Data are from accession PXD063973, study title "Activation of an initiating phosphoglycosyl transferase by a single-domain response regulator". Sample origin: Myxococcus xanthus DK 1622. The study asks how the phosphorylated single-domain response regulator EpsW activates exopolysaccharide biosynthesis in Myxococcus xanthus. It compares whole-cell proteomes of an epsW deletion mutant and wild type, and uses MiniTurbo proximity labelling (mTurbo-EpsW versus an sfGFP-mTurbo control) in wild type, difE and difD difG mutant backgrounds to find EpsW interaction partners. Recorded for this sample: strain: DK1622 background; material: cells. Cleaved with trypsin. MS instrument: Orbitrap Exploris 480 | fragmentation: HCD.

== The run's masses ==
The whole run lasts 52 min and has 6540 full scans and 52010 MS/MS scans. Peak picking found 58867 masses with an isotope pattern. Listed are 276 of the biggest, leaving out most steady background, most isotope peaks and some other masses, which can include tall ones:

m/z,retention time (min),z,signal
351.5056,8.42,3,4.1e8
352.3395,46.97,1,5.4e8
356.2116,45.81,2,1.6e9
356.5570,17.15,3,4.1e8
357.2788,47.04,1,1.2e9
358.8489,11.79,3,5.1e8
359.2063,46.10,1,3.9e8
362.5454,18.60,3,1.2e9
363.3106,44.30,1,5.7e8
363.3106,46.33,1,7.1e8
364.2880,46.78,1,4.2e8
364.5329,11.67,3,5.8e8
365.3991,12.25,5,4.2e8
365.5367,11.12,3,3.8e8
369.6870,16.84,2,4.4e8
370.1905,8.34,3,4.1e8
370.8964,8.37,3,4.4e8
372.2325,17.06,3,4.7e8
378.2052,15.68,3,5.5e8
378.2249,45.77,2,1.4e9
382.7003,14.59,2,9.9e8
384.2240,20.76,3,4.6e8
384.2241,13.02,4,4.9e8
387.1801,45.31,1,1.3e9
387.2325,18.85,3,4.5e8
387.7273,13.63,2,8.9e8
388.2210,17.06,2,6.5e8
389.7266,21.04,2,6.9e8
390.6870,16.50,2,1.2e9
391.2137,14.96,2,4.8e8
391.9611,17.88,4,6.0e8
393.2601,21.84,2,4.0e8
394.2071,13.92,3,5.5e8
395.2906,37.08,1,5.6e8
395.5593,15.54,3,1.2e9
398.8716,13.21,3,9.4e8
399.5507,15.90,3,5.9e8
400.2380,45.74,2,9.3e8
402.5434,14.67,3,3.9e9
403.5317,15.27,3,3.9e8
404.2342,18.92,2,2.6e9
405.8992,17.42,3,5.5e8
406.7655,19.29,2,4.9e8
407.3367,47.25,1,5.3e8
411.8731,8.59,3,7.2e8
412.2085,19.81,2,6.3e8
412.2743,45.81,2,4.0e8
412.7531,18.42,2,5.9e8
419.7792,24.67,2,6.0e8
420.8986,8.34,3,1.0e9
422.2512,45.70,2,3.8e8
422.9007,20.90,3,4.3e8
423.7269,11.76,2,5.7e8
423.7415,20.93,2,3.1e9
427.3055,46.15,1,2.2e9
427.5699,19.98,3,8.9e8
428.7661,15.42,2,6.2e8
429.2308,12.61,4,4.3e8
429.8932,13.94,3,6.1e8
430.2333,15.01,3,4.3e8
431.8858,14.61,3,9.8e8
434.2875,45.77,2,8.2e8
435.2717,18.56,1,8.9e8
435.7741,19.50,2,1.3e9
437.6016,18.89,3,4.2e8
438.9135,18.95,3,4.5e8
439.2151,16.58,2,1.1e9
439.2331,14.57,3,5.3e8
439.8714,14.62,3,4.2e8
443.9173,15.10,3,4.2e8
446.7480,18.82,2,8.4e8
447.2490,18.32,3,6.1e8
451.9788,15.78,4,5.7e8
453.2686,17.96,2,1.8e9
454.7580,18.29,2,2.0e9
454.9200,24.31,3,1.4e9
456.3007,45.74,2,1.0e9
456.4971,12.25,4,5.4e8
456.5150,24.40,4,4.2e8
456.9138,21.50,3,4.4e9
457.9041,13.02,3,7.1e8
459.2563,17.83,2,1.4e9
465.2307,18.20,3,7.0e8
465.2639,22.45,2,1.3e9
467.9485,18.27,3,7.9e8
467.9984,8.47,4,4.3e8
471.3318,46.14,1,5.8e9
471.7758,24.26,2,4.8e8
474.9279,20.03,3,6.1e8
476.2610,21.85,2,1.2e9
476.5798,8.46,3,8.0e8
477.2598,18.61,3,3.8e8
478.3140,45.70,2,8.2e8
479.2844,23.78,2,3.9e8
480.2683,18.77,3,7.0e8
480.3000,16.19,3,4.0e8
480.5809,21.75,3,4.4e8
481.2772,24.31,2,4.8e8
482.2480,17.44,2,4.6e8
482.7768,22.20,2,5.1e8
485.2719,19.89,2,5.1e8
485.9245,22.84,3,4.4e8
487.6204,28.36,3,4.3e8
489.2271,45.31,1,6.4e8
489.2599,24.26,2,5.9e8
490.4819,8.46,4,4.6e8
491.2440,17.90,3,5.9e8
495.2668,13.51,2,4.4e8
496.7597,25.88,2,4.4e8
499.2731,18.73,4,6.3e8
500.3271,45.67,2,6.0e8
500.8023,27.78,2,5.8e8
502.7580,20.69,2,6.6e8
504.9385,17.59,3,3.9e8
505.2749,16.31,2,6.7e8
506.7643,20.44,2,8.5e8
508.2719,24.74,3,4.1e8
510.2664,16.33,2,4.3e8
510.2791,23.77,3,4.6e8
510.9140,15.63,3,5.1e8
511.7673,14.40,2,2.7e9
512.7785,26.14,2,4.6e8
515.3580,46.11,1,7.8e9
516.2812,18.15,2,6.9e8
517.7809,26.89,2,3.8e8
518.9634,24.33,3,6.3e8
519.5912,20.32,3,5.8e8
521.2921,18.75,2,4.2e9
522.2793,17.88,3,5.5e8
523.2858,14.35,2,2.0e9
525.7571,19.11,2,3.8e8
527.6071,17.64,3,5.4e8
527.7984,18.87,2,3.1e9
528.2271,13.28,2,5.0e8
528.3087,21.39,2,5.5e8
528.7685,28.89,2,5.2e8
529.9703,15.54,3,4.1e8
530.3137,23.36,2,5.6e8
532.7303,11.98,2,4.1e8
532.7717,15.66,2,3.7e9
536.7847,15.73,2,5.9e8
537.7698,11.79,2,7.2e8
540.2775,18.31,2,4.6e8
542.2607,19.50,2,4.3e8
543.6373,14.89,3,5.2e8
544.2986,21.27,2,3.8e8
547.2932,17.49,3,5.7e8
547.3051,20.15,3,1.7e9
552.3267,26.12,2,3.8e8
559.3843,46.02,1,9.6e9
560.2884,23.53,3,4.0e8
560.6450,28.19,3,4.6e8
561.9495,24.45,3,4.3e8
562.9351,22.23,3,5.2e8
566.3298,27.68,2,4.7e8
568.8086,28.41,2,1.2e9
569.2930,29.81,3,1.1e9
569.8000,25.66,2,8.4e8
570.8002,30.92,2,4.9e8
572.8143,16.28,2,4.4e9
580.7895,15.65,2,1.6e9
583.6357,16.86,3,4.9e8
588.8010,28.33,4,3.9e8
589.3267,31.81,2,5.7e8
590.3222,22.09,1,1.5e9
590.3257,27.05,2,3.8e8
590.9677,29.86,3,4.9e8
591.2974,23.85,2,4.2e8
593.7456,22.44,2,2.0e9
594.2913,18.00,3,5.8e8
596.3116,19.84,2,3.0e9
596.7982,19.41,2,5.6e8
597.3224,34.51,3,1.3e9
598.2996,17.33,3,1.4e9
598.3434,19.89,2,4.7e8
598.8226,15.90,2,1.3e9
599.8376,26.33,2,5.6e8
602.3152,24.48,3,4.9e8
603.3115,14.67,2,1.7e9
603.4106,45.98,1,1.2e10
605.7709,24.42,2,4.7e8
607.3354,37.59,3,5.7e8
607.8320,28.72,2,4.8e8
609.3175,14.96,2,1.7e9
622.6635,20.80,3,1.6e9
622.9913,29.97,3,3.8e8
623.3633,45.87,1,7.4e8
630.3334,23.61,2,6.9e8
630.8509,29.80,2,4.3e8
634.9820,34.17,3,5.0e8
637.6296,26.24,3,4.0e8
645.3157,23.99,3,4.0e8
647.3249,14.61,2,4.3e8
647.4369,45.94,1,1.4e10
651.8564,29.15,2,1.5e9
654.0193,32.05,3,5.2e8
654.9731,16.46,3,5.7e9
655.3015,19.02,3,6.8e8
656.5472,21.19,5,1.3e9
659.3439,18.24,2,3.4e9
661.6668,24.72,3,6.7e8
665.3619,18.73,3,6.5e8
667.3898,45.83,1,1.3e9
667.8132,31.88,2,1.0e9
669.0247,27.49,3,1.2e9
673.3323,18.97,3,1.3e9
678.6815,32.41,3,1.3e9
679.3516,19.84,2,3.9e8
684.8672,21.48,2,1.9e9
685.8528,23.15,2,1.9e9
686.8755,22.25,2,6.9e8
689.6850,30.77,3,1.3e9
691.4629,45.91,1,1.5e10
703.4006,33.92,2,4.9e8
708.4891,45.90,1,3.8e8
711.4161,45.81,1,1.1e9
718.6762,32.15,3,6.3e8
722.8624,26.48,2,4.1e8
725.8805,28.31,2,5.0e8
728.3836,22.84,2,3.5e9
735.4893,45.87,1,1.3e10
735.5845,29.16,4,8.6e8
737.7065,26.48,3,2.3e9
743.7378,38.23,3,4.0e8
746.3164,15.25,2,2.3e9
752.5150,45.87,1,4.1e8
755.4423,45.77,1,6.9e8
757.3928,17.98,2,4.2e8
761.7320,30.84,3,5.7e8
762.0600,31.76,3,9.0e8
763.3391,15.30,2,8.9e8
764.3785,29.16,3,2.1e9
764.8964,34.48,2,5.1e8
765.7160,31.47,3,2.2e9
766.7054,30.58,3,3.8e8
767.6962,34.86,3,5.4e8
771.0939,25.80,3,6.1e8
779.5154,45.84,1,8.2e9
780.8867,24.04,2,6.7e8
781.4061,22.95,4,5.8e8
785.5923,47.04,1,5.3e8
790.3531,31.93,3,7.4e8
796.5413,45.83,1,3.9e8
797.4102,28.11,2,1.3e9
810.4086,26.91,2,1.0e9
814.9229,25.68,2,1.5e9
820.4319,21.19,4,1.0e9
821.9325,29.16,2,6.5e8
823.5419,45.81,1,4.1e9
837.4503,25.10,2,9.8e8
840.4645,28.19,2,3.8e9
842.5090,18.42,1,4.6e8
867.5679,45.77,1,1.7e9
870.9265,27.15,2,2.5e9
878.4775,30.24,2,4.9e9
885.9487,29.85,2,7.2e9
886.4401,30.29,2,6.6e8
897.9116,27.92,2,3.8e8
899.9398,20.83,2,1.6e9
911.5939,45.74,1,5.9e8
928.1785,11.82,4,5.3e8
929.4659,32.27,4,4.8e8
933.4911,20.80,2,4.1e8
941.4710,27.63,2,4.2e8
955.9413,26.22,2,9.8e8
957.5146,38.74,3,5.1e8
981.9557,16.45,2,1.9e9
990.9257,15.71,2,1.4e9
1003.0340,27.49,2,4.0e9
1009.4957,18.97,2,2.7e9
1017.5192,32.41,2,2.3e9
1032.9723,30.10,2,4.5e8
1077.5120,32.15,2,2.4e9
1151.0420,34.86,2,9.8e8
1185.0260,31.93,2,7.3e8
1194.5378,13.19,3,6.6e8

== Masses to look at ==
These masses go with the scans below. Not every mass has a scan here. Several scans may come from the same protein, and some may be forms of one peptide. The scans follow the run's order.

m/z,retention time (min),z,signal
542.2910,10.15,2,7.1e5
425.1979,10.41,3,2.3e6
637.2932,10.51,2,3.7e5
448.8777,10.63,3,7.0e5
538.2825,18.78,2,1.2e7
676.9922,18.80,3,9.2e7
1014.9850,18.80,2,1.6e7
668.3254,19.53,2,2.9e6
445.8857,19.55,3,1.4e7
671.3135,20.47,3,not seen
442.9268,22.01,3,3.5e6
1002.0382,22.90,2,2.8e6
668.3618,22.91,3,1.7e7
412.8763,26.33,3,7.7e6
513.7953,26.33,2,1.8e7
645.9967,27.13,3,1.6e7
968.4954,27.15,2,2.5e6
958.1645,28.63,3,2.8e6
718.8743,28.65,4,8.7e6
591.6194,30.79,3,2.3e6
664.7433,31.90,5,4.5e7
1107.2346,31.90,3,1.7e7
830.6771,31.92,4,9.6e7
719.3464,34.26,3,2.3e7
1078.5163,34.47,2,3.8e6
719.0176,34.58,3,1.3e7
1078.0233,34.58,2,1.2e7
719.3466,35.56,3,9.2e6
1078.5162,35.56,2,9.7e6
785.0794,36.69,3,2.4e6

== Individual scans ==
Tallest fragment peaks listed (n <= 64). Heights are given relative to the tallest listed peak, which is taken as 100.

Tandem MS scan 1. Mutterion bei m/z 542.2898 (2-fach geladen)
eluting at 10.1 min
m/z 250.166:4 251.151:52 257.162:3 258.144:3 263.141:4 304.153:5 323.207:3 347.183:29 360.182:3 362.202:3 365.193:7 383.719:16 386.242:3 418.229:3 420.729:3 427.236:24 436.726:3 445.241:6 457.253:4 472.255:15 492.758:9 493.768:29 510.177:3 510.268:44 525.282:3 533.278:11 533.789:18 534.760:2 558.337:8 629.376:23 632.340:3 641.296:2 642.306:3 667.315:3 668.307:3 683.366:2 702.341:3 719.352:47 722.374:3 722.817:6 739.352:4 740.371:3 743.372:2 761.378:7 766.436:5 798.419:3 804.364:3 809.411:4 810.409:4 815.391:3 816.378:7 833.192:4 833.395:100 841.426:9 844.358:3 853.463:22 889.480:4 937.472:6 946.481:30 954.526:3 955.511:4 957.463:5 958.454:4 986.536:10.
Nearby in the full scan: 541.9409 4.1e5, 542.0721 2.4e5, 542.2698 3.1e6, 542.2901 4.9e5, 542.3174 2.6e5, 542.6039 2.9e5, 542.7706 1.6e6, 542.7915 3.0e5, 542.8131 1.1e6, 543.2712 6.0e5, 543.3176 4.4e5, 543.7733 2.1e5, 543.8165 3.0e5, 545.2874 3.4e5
Labelled peaks: y3 362.202 | y6 632.340 | y7 761.378 | y8 889.480 | y8^2+ 445.241 | y9 986.536 | y9^2+ 493.768 | b3 323.207 | b7 722.374 | b8 809.411 | b9 937.472 | y2-H2O 257.162 | y2-NH3 258.144 | y7-H2O 743.372 | y8-NH3^2+ 436.726 | precursor-H2O^2+ 533.278 | precursor-NH3^2+ 533.789
Proposed sequence: PPKEAQASQK
Estimated probability: 90%
Source protein: Phosphoglucosamine mutase (glmM, Q1D498)
Probably co-isolated: HINPQTSMR/2 at m/z 542.27, with b2 251.151 | b3 365.193 | y6 719.352 | y7 833.395 | y8 946.481

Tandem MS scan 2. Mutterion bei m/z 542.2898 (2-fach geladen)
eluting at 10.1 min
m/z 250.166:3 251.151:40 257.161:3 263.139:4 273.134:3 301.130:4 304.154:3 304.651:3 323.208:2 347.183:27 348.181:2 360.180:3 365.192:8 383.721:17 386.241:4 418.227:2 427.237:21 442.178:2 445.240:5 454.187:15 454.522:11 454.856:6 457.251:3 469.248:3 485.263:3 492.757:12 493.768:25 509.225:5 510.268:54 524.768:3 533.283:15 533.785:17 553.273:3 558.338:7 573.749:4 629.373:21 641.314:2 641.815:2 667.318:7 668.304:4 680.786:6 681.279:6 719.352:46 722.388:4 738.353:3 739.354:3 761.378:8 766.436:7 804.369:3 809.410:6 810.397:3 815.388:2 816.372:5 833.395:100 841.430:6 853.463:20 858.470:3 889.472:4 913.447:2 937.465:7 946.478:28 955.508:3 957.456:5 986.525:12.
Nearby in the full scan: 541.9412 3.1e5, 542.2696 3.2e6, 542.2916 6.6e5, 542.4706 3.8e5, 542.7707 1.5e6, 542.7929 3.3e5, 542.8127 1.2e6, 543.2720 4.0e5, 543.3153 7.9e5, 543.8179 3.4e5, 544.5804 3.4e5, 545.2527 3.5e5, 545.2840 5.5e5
Same precursor as scan 1 and at about the same time. The peaks in common include that scan's b7, b8, b9, y7, y8, y8^2+, y9 and y9^2+.
Labelled peaks: y7 761.378 | y8 889.472 | y8^2+ 445.240 | y9 986.525 | y9^2+ 493.768 | b3 323.208 | b7 722.388 | b8 809.410 | b9 937.465 | b9^2+ 469.248 | y2-H2O 257.161 | precursor-H2O^2+ 533.283 | precursor-NH3^2+ 533.785
Proposed sequence: PPKEAQASQK
Estimated probability: 90%
Source protein: Phosphoglucosamine mutase (glmM, Q1D498)
Probably co-isolated: HINPQTSMR/2 at m/z 542.27, with b2 251.151 | b3 365.192 | y6 719.352 | y7 833.395 | y8 946.478

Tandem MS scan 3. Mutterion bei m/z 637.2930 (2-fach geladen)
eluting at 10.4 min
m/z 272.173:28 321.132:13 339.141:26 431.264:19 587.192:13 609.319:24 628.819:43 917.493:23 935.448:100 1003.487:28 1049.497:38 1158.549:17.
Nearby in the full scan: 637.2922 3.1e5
Labelled peaks: y4 431.264 | y8 935.448 | y9 1049.497 | b3 339.141 | b3-H2O 321.132
Proposed sequence: SHNPYEDNGIK
Estimated probability: 90%
Source protein: Phosphoglucosamine mutase (glmM, Q1D498)

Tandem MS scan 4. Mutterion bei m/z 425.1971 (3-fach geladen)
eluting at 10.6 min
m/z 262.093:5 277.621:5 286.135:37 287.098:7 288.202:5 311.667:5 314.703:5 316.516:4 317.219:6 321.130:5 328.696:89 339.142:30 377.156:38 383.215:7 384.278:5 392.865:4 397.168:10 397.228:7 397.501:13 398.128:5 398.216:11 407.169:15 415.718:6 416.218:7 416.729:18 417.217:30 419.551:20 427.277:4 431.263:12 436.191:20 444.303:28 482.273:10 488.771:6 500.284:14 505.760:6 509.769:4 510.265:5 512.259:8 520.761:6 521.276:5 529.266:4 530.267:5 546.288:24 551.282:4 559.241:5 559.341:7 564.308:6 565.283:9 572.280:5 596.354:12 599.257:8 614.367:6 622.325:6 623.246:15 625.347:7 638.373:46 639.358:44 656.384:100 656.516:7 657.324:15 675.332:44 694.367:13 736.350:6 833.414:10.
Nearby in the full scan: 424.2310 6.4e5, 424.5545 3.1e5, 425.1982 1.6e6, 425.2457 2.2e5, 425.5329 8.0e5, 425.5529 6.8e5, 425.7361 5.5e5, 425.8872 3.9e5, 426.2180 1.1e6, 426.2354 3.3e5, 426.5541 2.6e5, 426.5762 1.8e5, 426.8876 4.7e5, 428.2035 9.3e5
Labelled peaks: y3 317.219 | y4 431.263 | y5 546.288 | y6 675.332 | b3 339.142 | b4 436.191 | b5 599.257 | y5-NH3 529.266 | y6-H2O 657.324 | b3-H2O 321.130
Proposed sequence: SHNPYEDNGIK
Estimated probability: 99%
Source protein: Phosphoglucosamine mutase (glmM, Q1D498)

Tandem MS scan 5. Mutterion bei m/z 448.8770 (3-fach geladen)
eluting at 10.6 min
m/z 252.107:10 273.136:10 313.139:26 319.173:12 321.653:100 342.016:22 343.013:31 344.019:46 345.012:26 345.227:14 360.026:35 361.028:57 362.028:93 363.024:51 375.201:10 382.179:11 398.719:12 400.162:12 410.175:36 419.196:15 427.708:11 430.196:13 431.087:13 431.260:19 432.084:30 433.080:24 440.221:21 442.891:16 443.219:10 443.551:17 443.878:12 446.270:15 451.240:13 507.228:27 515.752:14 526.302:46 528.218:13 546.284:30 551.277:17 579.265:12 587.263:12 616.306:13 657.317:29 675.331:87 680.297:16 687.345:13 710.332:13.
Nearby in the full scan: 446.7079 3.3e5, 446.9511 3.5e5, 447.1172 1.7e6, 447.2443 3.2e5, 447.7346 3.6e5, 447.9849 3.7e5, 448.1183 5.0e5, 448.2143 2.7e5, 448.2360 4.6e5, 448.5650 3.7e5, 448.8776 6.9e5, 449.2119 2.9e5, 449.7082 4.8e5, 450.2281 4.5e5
Against scan 4, the neutral mass is about 71.04 Da heavier. Shared peaks include scan 4's y4, y5 and y6. Shifted by that mass: that scan's b3 to 410.175 (b4 here), b4 to 507.228 (b5 here).
Labelled peaks: y4 431.260 | y5 546.284 | y6 675.331 | b4 410.175 | b5 507.228 | y6-H2O 657.317 | a4 382.179
Proposed sequence: ASHNPYEDNGIK
Estimated probability: 90%
Source protein: Phosphoglucosamine mutase (glmM, Q1D498)

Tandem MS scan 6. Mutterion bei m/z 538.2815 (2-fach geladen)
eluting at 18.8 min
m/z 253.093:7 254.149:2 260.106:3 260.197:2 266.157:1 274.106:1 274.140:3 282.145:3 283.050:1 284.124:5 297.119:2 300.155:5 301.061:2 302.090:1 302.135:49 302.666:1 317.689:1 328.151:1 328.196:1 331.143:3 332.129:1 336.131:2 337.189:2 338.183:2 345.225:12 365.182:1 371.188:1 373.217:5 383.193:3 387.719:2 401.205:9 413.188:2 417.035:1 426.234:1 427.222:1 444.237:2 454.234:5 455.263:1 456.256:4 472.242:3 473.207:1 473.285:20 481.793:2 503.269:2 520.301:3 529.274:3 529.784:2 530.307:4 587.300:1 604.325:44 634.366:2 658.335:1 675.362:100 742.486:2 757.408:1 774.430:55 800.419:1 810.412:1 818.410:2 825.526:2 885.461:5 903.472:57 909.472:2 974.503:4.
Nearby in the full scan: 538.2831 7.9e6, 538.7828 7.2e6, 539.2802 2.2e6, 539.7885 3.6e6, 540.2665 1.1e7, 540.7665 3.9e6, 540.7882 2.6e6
Labelled peaks: y3 345.225 | y4 473.285 | y5 604.325 | y5^2+ 302.666 | y6 675.362 | y6^2+ 338.183 | y7 774.430 | y7^2+ 387.719 | y8 903.472 | y9 974.503 | b3 302.135 | b4 401.205 | b5 472.242 | y3-NH3 328.196 | y4-NH3 456.256 | y5-NH3 587.300 | y6-NH3 658.335 | y7-NH3 757.408 | y8-H2O 885.461 | b3-H2O 284.124 | b4-H2O 383.193 | b5-H2O 454.234 | a3 274.140 | precursor-H2O^2+ 529.274 | int(MQ) 260.106 | int(AEV-H2O) 282.145 | int(AEV) 300.155 | int(AMQ) 331.143
Proposed sequence: TAEVAMQLGR
Estimated probability: 99%
Source protein: Phosphoglucosamine mutase (glmM, Q1D498)

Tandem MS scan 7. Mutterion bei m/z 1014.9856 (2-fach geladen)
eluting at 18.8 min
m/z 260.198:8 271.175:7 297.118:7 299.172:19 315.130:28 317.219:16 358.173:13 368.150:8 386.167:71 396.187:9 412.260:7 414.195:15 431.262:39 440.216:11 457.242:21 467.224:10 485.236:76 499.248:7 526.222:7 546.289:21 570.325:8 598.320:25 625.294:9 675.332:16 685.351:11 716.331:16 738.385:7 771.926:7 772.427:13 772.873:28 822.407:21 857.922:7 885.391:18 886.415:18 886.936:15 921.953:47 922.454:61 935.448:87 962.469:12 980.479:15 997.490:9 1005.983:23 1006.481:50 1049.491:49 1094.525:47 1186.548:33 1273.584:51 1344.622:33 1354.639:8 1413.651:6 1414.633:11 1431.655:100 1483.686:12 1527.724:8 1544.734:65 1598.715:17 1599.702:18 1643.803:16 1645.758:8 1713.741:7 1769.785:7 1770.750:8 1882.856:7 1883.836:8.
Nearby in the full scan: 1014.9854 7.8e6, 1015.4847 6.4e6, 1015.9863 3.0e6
Relative to scan 5, the neutral mass is about 684.35 Da heavier. Shared peaks include scan 5's y4, y5 and y6. Shifted by that mass: scan 5's b4 to 1094.525 (b12 here).
Labelled peaks: y2 260.198 | y3 317.219 | y4 431.262 | y5 546.289 | y6 675.332 | y8 935.448 | y9 1049.491 | y10 1186.548 | y11 1273.584 | y12 1344.622 | y13 1431.655 | y13^2+ 716.331 | y14 1544.734 | y14^2+ 772.873 | y15 1643.803 | y15^2+ 822.407 | y16^2+ 857.922 | y18^2+ 921.953 | b4 315.130 | b5 386.167 | b6 485.236 | b7 598.320 | b8 685.351 | b11 980.479 | b12 1094.525 | b14 1354.639 | b15 1483.686 | b16 1598.715 | b18 1769.785 | b18^2+ 885.391 | b19 1882.856 | y13-H2O 1413.651 | y13-NH3 1414.633 | b4-H2O 297.118 | b6-H2O 467.224 | b9-H2O 738.385 | b11-H2O 962.469 | a5 358.173 | a6 457.242 | a7 570.325 | precursor-H2O^2+ 1005.983 | precursor-NH3^2+ 1006.481 | int(AGAV) 299.172 | y18^2+ isotope 922.454
Proposed sequence: ADAGAVISASHNPYEDNGIK
Estimated probability: 99%
Source protein: Phosphoglucosamine mutase (glmM, Q1D498)

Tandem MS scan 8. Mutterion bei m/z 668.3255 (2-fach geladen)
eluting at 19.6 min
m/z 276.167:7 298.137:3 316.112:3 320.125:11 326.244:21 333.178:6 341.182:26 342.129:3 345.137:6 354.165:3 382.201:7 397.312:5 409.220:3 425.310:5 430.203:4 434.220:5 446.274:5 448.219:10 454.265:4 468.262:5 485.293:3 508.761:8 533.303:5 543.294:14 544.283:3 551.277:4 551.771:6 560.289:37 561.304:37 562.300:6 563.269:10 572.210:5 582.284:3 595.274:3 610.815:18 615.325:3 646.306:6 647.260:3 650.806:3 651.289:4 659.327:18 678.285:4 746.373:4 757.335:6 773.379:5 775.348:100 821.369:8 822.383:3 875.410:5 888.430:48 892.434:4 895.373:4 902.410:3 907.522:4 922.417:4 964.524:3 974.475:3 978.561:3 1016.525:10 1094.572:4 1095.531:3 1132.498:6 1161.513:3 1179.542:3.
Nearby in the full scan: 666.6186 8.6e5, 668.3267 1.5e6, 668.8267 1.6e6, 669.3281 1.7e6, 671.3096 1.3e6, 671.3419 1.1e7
Labelled peaks: y3 333.178 | y4 434.220 | y5 563.269 | y6 678.285 | y7 775.348 | y8 888.430 | y9 1016.525 | y9^2+ 508.761 | y11^2+ 610.815 | b3 320.125 | b4 448.219 | b5 561.304 | b7 773.379 | b8 902.410 | b10 1132.498 | b11^2+ 595.274 | y7-H2O 757.335 | b4-H2O 430.203 | b5-H2O 543.294 | b5-NH3 544.283 | precursor-H2O^2+ 659.327 | int(PDE) 342.129 | int(GFKL) 446.274 | int(KLPD) 454.265
Proposed sequence: DGFKLPDETEGK
Estimated probability: 99%
Source protein: Phosphoglucosamine mutase (glmM, Q1D498)

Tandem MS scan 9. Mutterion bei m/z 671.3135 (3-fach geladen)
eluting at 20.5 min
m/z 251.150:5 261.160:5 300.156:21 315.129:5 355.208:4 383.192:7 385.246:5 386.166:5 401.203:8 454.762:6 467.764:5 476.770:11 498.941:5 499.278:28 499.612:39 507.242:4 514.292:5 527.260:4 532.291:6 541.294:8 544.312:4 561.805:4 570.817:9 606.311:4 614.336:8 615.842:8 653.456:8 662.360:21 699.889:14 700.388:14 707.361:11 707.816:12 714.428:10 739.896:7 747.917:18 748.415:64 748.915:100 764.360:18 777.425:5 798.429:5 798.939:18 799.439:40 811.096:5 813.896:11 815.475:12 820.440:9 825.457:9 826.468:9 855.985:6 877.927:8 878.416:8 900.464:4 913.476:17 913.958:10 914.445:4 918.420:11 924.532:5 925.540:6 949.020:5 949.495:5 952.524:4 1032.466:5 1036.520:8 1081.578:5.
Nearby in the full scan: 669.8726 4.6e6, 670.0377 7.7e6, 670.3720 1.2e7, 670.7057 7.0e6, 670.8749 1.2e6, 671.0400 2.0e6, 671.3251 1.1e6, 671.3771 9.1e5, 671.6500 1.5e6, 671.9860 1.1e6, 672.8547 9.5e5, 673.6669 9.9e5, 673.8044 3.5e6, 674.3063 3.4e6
Labelled peaks: y8 918.420 | y9 1032.466 | y13^2+ 707.816 | y14^2+ 764.360 | y15^2+ 813.896 | y17^2+ 877.927 | b4 315.129 | b5 386.166
Proposed sequence: ADAGAVISASHNPYEDN(-nh3)GIK
Estimated probability: 30%
Source protein: Phosphoglucosamine mutase (glmM, Q1D498), if the peptide is right

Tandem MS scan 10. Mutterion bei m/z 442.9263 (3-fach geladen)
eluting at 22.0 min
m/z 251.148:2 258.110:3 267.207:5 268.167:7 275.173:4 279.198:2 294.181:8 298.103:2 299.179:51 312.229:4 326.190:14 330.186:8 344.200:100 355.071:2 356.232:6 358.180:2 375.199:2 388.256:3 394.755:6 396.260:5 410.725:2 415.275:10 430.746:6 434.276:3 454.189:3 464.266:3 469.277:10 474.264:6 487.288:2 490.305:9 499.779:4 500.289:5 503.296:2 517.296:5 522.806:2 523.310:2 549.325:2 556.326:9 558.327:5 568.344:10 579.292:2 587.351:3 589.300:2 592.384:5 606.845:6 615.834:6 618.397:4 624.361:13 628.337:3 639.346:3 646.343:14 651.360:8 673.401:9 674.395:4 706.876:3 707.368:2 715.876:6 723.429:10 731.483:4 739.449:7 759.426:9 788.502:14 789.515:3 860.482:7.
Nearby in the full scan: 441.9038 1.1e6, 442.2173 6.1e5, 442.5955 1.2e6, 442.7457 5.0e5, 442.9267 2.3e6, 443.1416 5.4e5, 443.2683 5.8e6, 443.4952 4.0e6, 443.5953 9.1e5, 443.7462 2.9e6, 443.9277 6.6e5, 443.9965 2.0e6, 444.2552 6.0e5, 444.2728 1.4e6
Labelled peaks: y3 275.173 | y4 388.256 | y5 517.296 | y6 646.343 | y7 759.426 | b5 469.277 | b6 568.344 | y6-H2O 628.337
Proposed sequence: KTAPAVLEELGAK
Estimated probability: 80%
Source protein: Phosphoglucosamine mutase (glmM, Q1D498), if the peptide is right

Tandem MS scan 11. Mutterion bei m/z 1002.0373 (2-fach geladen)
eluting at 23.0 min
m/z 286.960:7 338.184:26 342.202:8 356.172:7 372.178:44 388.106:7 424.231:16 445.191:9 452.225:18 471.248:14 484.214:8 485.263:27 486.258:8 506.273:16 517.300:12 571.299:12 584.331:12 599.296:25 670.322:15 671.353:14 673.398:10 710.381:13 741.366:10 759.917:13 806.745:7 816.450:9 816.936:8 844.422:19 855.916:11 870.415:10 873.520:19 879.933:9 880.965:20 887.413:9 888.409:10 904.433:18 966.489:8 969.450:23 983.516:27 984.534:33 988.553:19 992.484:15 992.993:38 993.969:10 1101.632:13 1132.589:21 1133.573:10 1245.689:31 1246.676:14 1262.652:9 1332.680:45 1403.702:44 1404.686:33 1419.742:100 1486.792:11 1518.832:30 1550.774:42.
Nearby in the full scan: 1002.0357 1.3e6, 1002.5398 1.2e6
Labelled peaks: y5 517.300 | y6 673.398 | y8 873.520 | y9 988.553 | y10 1101.632 | y12 1245.689 | y14 1419.742 | y14^2+ 710.381 | y15 1518.832 | y15^2+ 759.917 | y16^2+ 816.450 | y17^2+ 880.965 | b3 372.178 | b4 485.263 | b5 584.331 | b6 671.353 | b14 1486.792 | y9-NH3^2+ 486.258 | int(ELV) 342.202 | int(EELV) 471.248
Proposed sequence: IEELVSSGSIDSIRPTATK
Estimated probability: 99%
Source protein: Phosphoglucosamine mutase (glmM, Q1D498)
Probably co-isolated: SGVAHFAAENEQAAIVMTR/2 at m/z 1001.49, with b5 452.225 | b6 599.296 | b8 741.366 | b9 870.415 | y10 1132.589 | y13 1403.702 | y14 1550.774

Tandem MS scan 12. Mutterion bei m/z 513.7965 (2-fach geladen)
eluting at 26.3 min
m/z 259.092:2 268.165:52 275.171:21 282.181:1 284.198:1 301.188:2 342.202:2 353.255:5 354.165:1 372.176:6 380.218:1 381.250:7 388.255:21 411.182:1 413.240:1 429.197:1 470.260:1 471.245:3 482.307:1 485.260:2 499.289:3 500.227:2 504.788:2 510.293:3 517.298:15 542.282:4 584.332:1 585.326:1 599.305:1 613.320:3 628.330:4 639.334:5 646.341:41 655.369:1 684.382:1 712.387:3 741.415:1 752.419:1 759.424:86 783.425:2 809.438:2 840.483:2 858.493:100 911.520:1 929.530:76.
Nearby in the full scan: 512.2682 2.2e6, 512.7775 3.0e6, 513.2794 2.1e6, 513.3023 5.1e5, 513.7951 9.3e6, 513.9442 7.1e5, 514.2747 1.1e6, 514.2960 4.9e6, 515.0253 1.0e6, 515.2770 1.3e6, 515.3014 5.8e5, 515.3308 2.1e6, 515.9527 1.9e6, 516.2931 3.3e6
Labelled peaks: y3 275.171 | y4 388.255 | y5 517.298 | y6 646.341 | y7 759.424 | y7^2+ 380.218 | y8 858.493 | y9 929.530 | b3 268.165 | b4 381.250 | b5 510.293 | b6 639.334 | b7 752.419 | b8 809.438 | y5-H2O 499.289 | y6-H2O 628.330 | y7-H2O 741.415 | y8-H2O 840.483 | y9-H2O 911.520 | a4 353.255 | precursor-H2O^2+ 504.788 | int(EE) 259.092 | int(AVL) 284.198 | int(VLE) 342.202 | int(LEE-H2O) 354.165 | int(LEE) 372.176 | int(AVLE) 413.240 | int(EELG) 429.197 | int(VLEE) 471.245 | int(LEEL) 485.260
Proposed sequence: PAVLEELGAK
Estimated probability: 99%
Source protein: Phosphoglucosamine mutase (glmM, Q1D498)

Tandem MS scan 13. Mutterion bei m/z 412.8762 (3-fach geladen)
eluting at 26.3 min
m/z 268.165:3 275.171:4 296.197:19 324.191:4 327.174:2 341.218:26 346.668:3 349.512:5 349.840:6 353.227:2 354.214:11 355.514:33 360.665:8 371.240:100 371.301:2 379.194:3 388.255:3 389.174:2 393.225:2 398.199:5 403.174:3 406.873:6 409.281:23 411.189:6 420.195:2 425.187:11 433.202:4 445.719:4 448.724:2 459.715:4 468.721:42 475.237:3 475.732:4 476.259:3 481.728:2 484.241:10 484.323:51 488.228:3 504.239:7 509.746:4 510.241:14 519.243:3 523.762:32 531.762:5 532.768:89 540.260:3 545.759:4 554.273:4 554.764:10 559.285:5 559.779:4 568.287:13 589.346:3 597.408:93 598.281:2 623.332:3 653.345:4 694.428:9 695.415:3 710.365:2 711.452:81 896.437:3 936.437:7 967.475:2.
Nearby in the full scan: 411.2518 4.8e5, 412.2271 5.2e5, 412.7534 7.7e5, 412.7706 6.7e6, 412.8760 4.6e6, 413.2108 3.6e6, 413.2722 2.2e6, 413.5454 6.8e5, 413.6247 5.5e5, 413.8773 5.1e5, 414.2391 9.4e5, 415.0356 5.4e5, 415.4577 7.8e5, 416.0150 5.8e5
Labelled peaks: y3 275.171 | y4 388.255 | y8 896.437 | y8^2+ 448.724 | y9 967.475 | y9^2+ 484.241 | y10^2+ 532.768 | y10^3+ 355.514 | y11^2+ 568.287 | y11^3+ 379.194 | y9-H2O^2+ 475.237 | y9-NH3^2+ 475.732 | y10-H2O^2+ 523.762 | y11-H2O^2+ 559.285 | precursor-H2O^3+ 406.873 | int(PAV) 268.165
Proposed sequence: TAPAVLEELGAK and a calcium ion in place of two protons (+37.947 Da), position not fixed by the fragments
Estimated probability: 90%
Source protein: Phosphoglucosamine mutase (glmM, Q1D498)

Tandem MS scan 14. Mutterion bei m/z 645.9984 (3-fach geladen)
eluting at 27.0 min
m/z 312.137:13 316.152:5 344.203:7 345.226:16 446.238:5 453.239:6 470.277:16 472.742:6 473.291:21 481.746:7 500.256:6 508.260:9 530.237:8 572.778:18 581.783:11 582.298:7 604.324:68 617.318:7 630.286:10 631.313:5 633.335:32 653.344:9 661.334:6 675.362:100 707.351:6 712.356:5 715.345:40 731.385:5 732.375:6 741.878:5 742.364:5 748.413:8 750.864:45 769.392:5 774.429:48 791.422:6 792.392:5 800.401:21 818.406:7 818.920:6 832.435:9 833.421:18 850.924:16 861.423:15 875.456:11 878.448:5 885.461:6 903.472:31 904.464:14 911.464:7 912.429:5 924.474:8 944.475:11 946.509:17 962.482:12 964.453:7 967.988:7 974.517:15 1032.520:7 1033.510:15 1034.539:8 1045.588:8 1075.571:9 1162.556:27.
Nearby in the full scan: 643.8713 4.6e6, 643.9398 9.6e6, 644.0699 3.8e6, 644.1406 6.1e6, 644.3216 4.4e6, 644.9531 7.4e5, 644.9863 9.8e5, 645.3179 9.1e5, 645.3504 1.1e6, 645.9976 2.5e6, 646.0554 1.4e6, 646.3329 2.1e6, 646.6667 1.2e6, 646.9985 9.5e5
Relative to scan 6, this peptide measures about 860.42 Da heavier. The peaks in common include that scan's y3, y4, y5, y6, y7, y8 and y9. Shifted by that mass: scan 6's b3 to 1162.556 (b11 here).
Labelled peaks: y3 345.226 | y4 473.291 | y5 604.324 | y6 675.362 | y7 774.429 | y8 903.472 | y9 974.517 | y10 1075.571 | b5 470.277 | b6 633.335 | b8 861.423 | b9 962.482 | b9^2+ 481.746 | b10 1033.510 | b11 1162.556 | b11^2+ 581.783 | b12^2+ 631.313 | y8-H2O 885.461 | b5-NH3 453.239 | b9-H2O 944.475 | b9-H2O^2+ 472.742 | b10-H2O^2+ 508.260 | b11-H2O^2+ 572.778
Proposed sequence: GKANVYPMTAEVAMQLGR
Estimated probability: 99%
Source protein: Phosphoglucosamine mutase (glmM, Q1D498)

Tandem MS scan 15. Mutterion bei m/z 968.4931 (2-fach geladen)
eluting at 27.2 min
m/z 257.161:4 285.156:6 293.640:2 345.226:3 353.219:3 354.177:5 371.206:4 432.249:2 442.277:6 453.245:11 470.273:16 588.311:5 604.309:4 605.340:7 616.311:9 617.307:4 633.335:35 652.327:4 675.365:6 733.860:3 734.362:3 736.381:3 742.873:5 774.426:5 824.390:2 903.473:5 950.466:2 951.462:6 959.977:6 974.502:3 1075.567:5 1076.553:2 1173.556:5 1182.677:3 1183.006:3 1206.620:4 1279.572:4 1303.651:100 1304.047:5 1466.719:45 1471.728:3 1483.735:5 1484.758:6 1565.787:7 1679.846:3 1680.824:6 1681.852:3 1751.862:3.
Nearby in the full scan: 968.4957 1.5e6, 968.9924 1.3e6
Same neutral mass as scan 14, at another charge and at about the same time. Shared peaks include that scan's b5, b6, y3, y6, y7, y8, y9 and y10.
Labelled peaks: y3 345.226 | y6 675.365 | y7 774.426 | y8 903.473 | y9 974.502 | y10 1075.567 | y11 1206.620 | y12 1303.651 | y12^2+ 652.327 | y13 1466.719 | y13^2+ 733.860 | y14 1565.787 | y15 1679.846 | b3 257.161 | b4 371.206 | b5 470.273 | b6 633.335 | b4-NH3 354.177 | b5-NH3 453.245 | b6-NH3 616.311 | a5 442.277 | a6 605.340 | precursor-NH3^2+ 959.977 | int(ANV) 285.156 | y13^2+ isotope 734.362
Proposed sequence: GKANVYPMTAEVAMQLGR
Estimated probability: 99%
Source protein: Phosphoglucosamine mutase (glmM, Q1D498)

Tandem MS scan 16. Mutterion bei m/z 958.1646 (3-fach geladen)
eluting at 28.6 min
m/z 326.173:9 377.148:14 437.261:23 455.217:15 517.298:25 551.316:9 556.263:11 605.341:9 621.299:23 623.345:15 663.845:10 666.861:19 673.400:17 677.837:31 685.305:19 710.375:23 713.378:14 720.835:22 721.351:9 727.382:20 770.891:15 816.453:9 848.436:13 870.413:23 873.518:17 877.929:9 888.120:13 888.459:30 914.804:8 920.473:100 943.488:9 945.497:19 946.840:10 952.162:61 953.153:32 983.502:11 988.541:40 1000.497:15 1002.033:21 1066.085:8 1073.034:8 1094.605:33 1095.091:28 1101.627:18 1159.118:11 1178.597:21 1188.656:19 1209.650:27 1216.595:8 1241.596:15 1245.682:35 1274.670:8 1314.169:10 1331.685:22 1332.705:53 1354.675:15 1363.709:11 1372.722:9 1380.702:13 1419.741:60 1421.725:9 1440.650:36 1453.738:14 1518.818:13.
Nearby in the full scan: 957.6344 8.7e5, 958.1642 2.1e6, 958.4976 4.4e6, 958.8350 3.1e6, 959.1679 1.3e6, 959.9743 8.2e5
Relative to scan 11, this peptide measures about 869.41 Da heavier. The peaks in common include scan 11's y8, y9, y10, y12, y14, y14^2+, y15 and y16^2+. Shifted by that mass: scan 11's b3 to 1241.596 (b11 here), b4 to 1354.675 (b12 here), b5 to 1453.738 (b13 here).
Labelled peaks: y5 517.298 | y6 673.400 | y8 873.518 | y8^2+ 437.261 | y9 988.541 | y10 1101.627 | y10^2+ 551.316 | y11 1188.656 | y12 1245.682 | y12^2+ 623.345 | y13 1332.705 | y13^2+ 666.861 | y14 1419.741 | y14^2+ 710.375 | y15 1518.818 | y16^2+ 816.453 | y18^2+ 945.497 | y19^2+ 1002.033 | y20^2+ 1066.085 | y21^2+ 1094.605 | y22^2+ 1159.118 | y23^2+ 1209.650 | y25^2+ 1331.685 | y25^3+ 888.120 | y26^3+ 920.473 | b3 326.173 | b4 455.217 | b5 556.263 | b6 685.305 | b8 870.413 | b9 983.502 | b11 1241.596 | b11^2+ 621.299 | b12 1354.675 | b12^2+ 677.837 | b13 1453.738 | b13^2+ 727.382 | b14^2+ 770.891 | b19^2+ 1000.497 | b22^2+ 1178.597 | b26^2+ 1363.709 | b17-NH3^2+ 877.929 | precursor-H2O^3+ 952.162 | y25^3+ isotope 888.459
Proposed sequence: LPDETEGKIEELVSSGSIDSIRPTATK
Estimated probability: 99%
Source protein: Phosphoglucosamine mutase (glmM, Q1D498)

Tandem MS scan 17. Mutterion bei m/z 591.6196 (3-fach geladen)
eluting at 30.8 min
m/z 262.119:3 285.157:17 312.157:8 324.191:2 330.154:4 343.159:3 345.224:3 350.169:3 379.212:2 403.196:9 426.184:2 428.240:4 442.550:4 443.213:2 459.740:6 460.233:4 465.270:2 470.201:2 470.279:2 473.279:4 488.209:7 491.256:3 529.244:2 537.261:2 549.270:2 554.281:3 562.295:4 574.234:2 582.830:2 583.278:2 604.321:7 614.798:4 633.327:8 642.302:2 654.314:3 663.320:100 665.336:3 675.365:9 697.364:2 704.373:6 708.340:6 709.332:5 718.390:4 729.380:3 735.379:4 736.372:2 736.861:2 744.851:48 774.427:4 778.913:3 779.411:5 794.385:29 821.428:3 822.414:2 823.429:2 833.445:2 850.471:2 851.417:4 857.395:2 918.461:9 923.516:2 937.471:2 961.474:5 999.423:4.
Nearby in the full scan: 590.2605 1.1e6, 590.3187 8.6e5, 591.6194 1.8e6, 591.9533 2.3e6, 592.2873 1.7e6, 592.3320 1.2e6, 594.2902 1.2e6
Against scan 15, this peptide measures about 163.13 Da lighter. Recurring here: that scan's y3, y6 and y7.
Labelled peaks: y3 345.224 | y4 473.279 | y5 604.321 | y6 675.365 | y7 774.427 | y10^2+ 549.270 | y11^2+ 614.798 | y12^2+ 663.320 | y13^2+ 744.851 | y14^2+ 794.385 | y15^2+ 851.417 | b3 285.157 | b9 999.423 | y7-NH3^2+ 379.212 | y12-H2O^2+ 654.314
Proposed sequence: ANVYPMTAEVAMQLGR plus a sodium ion in place of a proton (+21.982 Da), site not determined
Estimated probability: 90%
Source protein: Phosphoglucosamine mutase (glmM, Q1D498)

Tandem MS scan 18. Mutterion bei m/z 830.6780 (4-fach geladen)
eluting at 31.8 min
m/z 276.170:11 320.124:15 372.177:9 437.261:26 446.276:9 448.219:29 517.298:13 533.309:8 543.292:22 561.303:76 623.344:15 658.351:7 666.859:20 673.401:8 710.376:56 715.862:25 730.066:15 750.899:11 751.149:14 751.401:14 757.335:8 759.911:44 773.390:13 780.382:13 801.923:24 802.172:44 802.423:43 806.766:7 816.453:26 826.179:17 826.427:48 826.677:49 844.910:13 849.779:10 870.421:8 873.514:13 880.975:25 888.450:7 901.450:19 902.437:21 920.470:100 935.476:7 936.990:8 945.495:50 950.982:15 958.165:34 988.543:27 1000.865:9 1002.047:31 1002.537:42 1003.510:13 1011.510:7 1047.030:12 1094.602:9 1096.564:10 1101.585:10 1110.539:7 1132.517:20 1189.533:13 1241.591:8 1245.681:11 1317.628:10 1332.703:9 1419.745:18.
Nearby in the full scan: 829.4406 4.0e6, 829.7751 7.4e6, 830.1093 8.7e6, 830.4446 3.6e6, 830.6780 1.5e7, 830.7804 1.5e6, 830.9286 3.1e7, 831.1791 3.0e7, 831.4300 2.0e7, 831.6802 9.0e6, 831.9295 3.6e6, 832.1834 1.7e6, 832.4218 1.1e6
Relative to scan 16, this peptide measures about 447.21 Da heavier. Shared peaks include scan 16's y13, y13^2+, y14, y14^2+, y16^2+, y18^2+, y21^2+ and y26^3+. Moved by the same mass, divided by the ion's charge: scan 16's b3 to 773.390 (b7 here), b6 to 1132.517 (b10 here), b8 to 1317.628 (b12 here), b11^2+ to 844.910 (b15^2+ here), b12^2+ to 901.450 (b16^2+ here).
Labelled peaks: y5 517.298 | y6 673.401 | y8 873.514 | y8^2+ 437.261 | y9 988.543 | y12 1245.681 | y12^2+ 623.344 | y13 1332.703 | y13^2+ 666.859 | y14 1419.745 | y14^2+ 710.376 | y15^2+ 759.911 | y16^2+ 816.453 | y17^2+ 880.975 | y18^2+ 945.495 | y21^2+ 1094.602 | y21^3+ 730.066 | y23^3+ 806.766 | y24^3+ 849.779 | y26^3+ 920.470 | y27^3+ 958.165 | y28^3+ 1000.865 | y30^4+ 801.923 | b3 320.124 | b4 448.219 | b5 561.303 | b6 658.351 | b7 773.390 | b10 1132.517 | b11 1189.533 | b12 1317.628 | b13^2+ 715.862 | b14^2+ 780.382 | b15^2+ 844.910 | b16^2+ 901.450 | b17^2+ 950.982 | y15-H2O^2+ 750.899 | y15-NH3^2+ 751.401 | y18-NH3^2+ 936.990 | b5-H2O 543.292 | a5 533.309 | precursor-H2O^4+ 826.179 | precursor-NH3^4+ 826.427 | int(FK) 276.170 | int(IEE) 372.177 | int(GFKL) 446.276 | y30^4+ isotope 802.172 | y30^4+ 2nd isotope 802.423 | precursor-NH3^4+ isotope 826.677
Proposed sequence: DGFKLPDETEGKIEELVSSGSIDSIRPTATK
Estimated probability: 99%
Source protein: Phosphoglucosamine mutase (glmM, Q1D498)

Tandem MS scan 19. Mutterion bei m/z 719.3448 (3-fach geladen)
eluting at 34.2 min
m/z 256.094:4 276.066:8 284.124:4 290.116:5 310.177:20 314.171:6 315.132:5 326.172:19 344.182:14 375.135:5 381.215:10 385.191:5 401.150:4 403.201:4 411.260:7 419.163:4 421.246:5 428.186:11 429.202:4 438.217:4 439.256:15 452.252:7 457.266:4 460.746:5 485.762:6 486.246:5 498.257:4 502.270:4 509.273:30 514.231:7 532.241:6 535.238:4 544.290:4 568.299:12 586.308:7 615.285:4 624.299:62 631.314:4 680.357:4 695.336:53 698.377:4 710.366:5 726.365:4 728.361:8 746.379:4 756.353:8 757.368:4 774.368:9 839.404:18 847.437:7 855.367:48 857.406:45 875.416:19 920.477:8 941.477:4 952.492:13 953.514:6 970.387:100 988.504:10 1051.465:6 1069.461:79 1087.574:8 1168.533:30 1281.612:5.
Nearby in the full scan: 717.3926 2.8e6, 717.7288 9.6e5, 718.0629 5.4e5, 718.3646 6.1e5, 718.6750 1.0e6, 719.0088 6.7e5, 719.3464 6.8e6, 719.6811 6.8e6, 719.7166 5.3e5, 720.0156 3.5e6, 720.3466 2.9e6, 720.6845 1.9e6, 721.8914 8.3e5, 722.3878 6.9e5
Labelled peaks: y2 310.177 | y3 381.215 | y4 452.252 | y5 509.273 | y6 624.299 | y7 695.336 | y8 855.367 | y8^2+ 428.186 | y9 970.387 | y10 1069.461 | y10^2+ 535.238 | y11 1168.533 | y12 1281.612 | b3 344.182 | b4 457.266 | b5 586.308 | b7 774.368 | b8 875.416 | b9 988.504 | b10 1087.574 | y10-H2O 1051.465 | b3-H2O 326.172 | b4-H2O 439.256 | b5-H2O 568.299 | b7-H2O 756.353 | b8-H2O 857.406 | a7 746.379 | int(DC(cam)) 276.066 | int(GMT) 290.116 | int(VVD) 314.171 | int(AN(deam)GA) 315.132 | int(VDC(cam)) 375.135 | int(GMTI) 403.201
Proposed sequence: ELTLEGMTIVVDC(cam)AN(deam)GAAYK
Estimated probability: 99%
Source protein: Phosphoglucosamine mutase (glmM, Q1D498)

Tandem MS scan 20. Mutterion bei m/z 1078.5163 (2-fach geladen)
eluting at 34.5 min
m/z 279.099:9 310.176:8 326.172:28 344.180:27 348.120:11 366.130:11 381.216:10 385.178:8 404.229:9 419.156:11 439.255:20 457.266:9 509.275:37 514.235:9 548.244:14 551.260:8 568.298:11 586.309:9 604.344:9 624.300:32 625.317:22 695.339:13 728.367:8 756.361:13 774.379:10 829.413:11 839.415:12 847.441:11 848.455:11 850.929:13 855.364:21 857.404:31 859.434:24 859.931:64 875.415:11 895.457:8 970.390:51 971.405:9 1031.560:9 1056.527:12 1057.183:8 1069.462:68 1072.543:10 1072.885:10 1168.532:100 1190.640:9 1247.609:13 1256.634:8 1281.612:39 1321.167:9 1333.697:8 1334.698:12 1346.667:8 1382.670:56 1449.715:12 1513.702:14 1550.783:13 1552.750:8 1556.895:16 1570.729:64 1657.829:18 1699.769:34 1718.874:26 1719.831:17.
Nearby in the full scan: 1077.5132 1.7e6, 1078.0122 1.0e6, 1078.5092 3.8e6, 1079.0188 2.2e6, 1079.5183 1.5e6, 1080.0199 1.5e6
Same neutral mass as scan 19, in a different charge state and at about the same time. Shared peaks include scan 19's y5, y6, y7, y8, y9, y10, y11 and y12.
Labelled peaks: y2 310.176 | y3 381.216 | y5 509.275 | y6 624.300 | y7 695.339 | y8 855.364 | y9 970.390 | y10 1069.462 | y11 1168.532 | y12 1281.612 | y13 1382.670 | y14 1513.702 | y15 1570.729 | y16 1699.769 | b3 344.180 | b4 457.266 | b5 586.309 | b7 774.379 | b8 875.415 | b3-H2O 326.172 | b4-H2O 439.255 | b5-H2O 568.298 | b6-H2O 625.317 | b7-H2O 756.361 | b8-H2O 857.404
Proposed sequence: ELTLEGMTIVVDC(cam)AN(deam)GAAYK
Estimated probability: 99%
Source protein: Phosphoglucosamine mutase (glmM, Q1D498)

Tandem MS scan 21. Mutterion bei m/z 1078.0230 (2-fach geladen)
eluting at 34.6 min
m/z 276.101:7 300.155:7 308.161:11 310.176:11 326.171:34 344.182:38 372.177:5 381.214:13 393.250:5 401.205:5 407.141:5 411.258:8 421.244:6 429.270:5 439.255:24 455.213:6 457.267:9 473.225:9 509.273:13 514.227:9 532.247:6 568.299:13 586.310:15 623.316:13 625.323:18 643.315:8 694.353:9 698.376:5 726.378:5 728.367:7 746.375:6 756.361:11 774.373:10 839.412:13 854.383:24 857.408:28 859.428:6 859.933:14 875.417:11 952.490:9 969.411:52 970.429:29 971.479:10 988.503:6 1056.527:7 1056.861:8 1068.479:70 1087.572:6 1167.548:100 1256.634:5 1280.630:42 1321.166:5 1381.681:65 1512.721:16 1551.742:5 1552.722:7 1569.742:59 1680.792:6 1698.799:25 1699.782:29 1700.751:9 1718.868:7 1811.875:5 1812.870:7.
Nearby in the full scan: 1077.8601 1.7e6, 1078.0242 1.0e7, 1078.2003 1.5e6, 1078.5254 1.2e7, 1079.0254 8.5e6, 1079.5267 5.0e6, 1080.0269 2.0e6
Relative to scan 19, this peptide measures about 0.98 Da lighter. The peaks in common include that scan's b5, b7, b8, b9, b10, y2, y3 and y5. Moved by the same mass: scan 19's y6 to 623.316, y7 to 694.353, y8 to 854.383, y9 to 969.411, y10 to 1068.479.
Labelled peaks: y2 310.176 | y3 381.214 | y5 509.273 | y6 623.316 | y7 694.353 | y8 854.383 | y9 969.411 | y10 1068.479 | y11 1167.548 | y12 1280.630 | y13 1381.681 | y14 1512.721 | y15 1569.742 | y16 1698.799 | y17 1811.875 | b3 344.182 | b4 457.267 | b5 586.310 | b7 774.373 | b8 875.417 | b9 988.503 | b10 1087.572 | y15-H2O 1551.742 | y15-NH3 1552.722 | b3-H2O 326.171 | b4-H2O 439.255 | b5-H2O 568.299 | b6-H2O 625.323 | b7-H2O 756.361 | b8-H2O 857.408 | a4 429.270 | a7 746.375 | int(LEG) 300.155 | int(TLEG) 401.205 | y17 isotope 1812.870
Proposed sequence: ELTLEGMTIVVDC(cam)ANGAAYK
Estimated probability: 99%
Source protein: Phosphoglucosamine mutase (glmM, Q1D498)

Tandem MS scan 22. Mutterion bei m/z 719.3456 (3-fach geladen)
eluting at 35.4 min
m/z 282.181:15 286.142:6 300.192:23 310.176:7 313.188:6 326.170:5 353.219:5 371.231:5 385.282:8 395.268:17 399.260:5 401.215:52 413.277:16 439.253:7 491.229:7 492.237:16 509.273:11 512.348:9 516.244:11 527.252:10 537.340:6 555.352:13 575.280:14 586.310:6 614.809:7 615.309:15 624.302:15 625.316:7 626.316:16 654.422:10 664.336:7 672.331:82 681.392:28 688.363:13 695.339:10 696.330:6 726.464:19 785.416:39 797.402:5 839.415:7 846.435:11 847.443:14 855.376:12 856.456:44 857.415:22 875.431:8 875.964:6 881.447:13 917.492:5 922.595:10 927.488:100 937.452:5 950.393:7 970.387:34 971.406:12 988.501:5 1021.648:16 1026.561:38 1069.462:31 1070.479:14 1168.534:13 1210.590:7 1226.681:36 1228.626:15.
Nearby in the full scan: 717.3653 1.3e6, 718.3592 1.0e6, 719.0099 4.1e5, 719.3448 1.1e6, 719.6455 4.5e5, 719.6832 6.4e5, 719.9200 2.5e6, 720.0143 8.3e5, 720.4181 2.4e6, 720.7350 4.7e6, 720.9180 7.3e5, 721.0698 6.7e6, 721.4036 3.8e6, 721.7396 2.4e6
Same precursor as scan 19. Recurring here: scan 19's y2, y5, y6, y7, y8, y9, y10 and y11.
Labelled peaks: y2 310.176 | y5 509.273 | y6 624.302 | y7 695.339 | y8 855.376 | y9 970.387 | y10 1069.462 | y11 1168.534 | b5 586.310 | b8 875.431 | b9 988.501 | b3-H2O 326.170 | b4-H2O 439.253 | b6-H2O 625.316 | b8-H2O 857.415 | int(TIVV) 413.277
Proposed sequence: ELTLEGMTIVVDC(cam)AN(deam)GAAYK
Estimated probability: 99%
Source protein: Phosphoglucosamine mutase (glmM, Q1D498)

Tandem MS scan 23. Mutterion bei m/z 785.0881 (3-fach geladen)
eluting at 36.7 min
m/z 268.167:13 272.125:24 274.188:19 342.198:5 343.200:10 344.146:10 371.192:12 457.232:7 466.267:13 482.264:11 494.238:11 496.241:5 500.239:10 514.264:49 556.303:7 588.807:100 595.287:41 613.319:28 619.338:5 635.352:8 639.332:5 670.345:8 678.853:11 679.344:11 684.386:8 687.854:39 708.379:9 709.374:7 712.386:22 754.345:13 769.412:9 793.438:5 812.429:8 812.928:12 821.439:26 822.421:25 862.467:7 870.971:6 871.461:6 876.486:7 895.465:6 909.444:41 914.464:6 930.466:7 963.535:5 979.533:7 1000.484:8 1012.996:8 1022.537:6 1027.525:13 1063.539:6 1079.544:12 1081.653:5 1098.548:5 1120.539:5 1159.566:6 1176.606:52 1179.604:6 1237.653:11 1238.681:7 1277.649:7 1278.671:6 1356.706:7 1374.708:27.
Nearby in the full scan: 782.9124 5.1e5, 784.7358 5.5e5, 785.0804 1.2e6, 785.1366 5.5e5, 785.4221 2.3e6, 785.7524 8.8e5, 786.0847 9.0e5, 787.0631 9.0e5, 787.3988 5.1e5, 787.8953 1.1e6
Labelled peaks: y4 494.238 | y5 595.287 | y6 708.379 | y7 822.421 | y8 909.444 | y9 1022.537 | y10 1079.544 | y11 1176.606 | y11^2+ 588.807 | y12 1277.649 | y12^2+ 639.332 | y13 1374.708 | y13^2+ 687.854 | y16^2+ 821.439 | y17^2+ 870.971 | b3 272.125 | b4 371.192 | b5 500.239 | b6 613.319 | b7 712.386 | b8 769.412 | b10 979.533 | y11-NH3 1159.566 | y13-H2O 1356.706 | y13-H2O^2+ 678.853 | y13-NH3^2+ 679.344 | y16-H2O^2+ 812.429 | y16-NH3^2+ 812.928 | y17-NH3^2+ 862.467 | a4 343.200 | int(GPL) 268.167 | int(DVE) 344.146 | int(DVEL) 457.232 | int(PTPGI) 466.267
Proposed sequence: GVDVELVGPLPTPGISNITTSMR
Estimated probability: 99%
Source protein: Phosphoglucosamine mutase (glmM, Q1D498)

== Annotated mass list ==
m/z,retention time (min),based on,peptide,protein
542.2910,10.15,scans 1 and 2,PPKEAQASQK,glmM
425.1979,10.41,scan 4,SHNPYEDNGIK,glmM
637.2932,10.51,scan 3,SHNPYEDNGIK,glmM
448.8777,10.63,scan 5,ASHNPYEDNGIK,glmM
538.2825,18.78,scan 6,TAEVAMQLGR,glmM
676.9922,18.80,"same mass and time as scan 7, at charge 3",ADAGAVISASHNPYEDNGIK,glmM
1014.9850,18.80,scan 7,ADAGAVISASHNPYEDNGIK,glmM
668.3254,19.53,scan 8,DGFKLPDETEGK,glmM
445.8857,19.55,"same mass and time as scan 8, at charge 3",DGFKLPDETEGK,glmM
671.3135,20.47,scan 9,ADAGAVISASHNPYEDN(-nh3)GIK (only a guess),"glmM, if the peptide is right"
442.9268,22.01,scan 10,KTAPAVLEELGAK (uncertain),"glmM, if the peptide is right"
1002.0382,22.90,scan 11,IEELVSSGSIDSIRPTATK,glmM
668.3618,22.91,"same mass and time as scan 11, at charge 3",IEELVSSGSIDSIRPTATK,glmM
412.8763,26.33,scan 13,TAPAVLEELGAK with a calcium ion in place of two protons (+37.947 Da) (unlocalised),glmM
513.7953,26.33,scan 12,PAVLEELGAK,glmM
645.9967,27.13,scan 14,GKANVYPMTAEVAMQLGR,glmM
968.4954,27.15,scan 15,GKANVYPMTAEVAMQLGR,glmM
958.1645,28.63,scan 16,LPDETEGKIEELVSSGSIDSIRPTATK,glmM
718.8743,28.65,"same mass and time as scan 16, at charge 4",LPDETEGKIEELVSSGSIDSIRPTATK,glmM
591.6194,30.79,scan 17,ANVYPMTAEVAMQLGR with a sodium ion in place of a proton (+21.982 Da) (unlocalised),glmM
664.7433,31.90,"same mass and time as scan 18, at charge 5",DGFKLPDETEGKIEELVSSGSIDSIRPTATK,glmM
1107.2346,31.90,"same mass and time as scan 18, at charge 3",DGFKLPDETEGKIEELVSSGSIDSIRPTATK,glmM
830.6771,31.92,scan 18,DGFKLPDETEGKIEELVSSGSIDSIRPTATK,glmM
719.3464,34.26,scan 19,ELTLEGMTIVVDC(cam)AN(deam)GAAYK,glmM
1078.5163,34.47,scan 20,ELTLEGMTIVVDC(cam)AN(deam)GAAYK,glmM
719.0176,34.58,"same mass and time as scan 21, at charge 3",ELTLEGMTIVVDC(cam)ANGAAYK,glmM
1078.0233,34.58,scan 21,ELTLEGMTIVVDC(cam)ANGAAYK,glmM
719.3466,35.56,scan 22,ELTLEGMTIVVDC(cam)AN(deam)GAAYK,glmM
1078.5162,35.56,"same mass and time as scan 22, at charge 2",ELTLEGMTIVVDC(cam)AN(deam)GAAYK,glmM
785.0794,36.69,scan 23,GVDVELVGPLPTPGISNITTSMR,glmM

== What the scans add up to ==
- Scans 1, 2, 3, 4, 5, 6, 7, 8, 11, 12, 13, 14, 15, 16, 17, 18, 19, 20, 21, 22 and 23: 15 peptides of Phosphoglucosamine mutase (glmM, Q1D498). These scans cover residues 2-11, 20-37, 77-119, 124-154 and 179-210 of its 458 residues. Scans 9 and 10 may belong here too.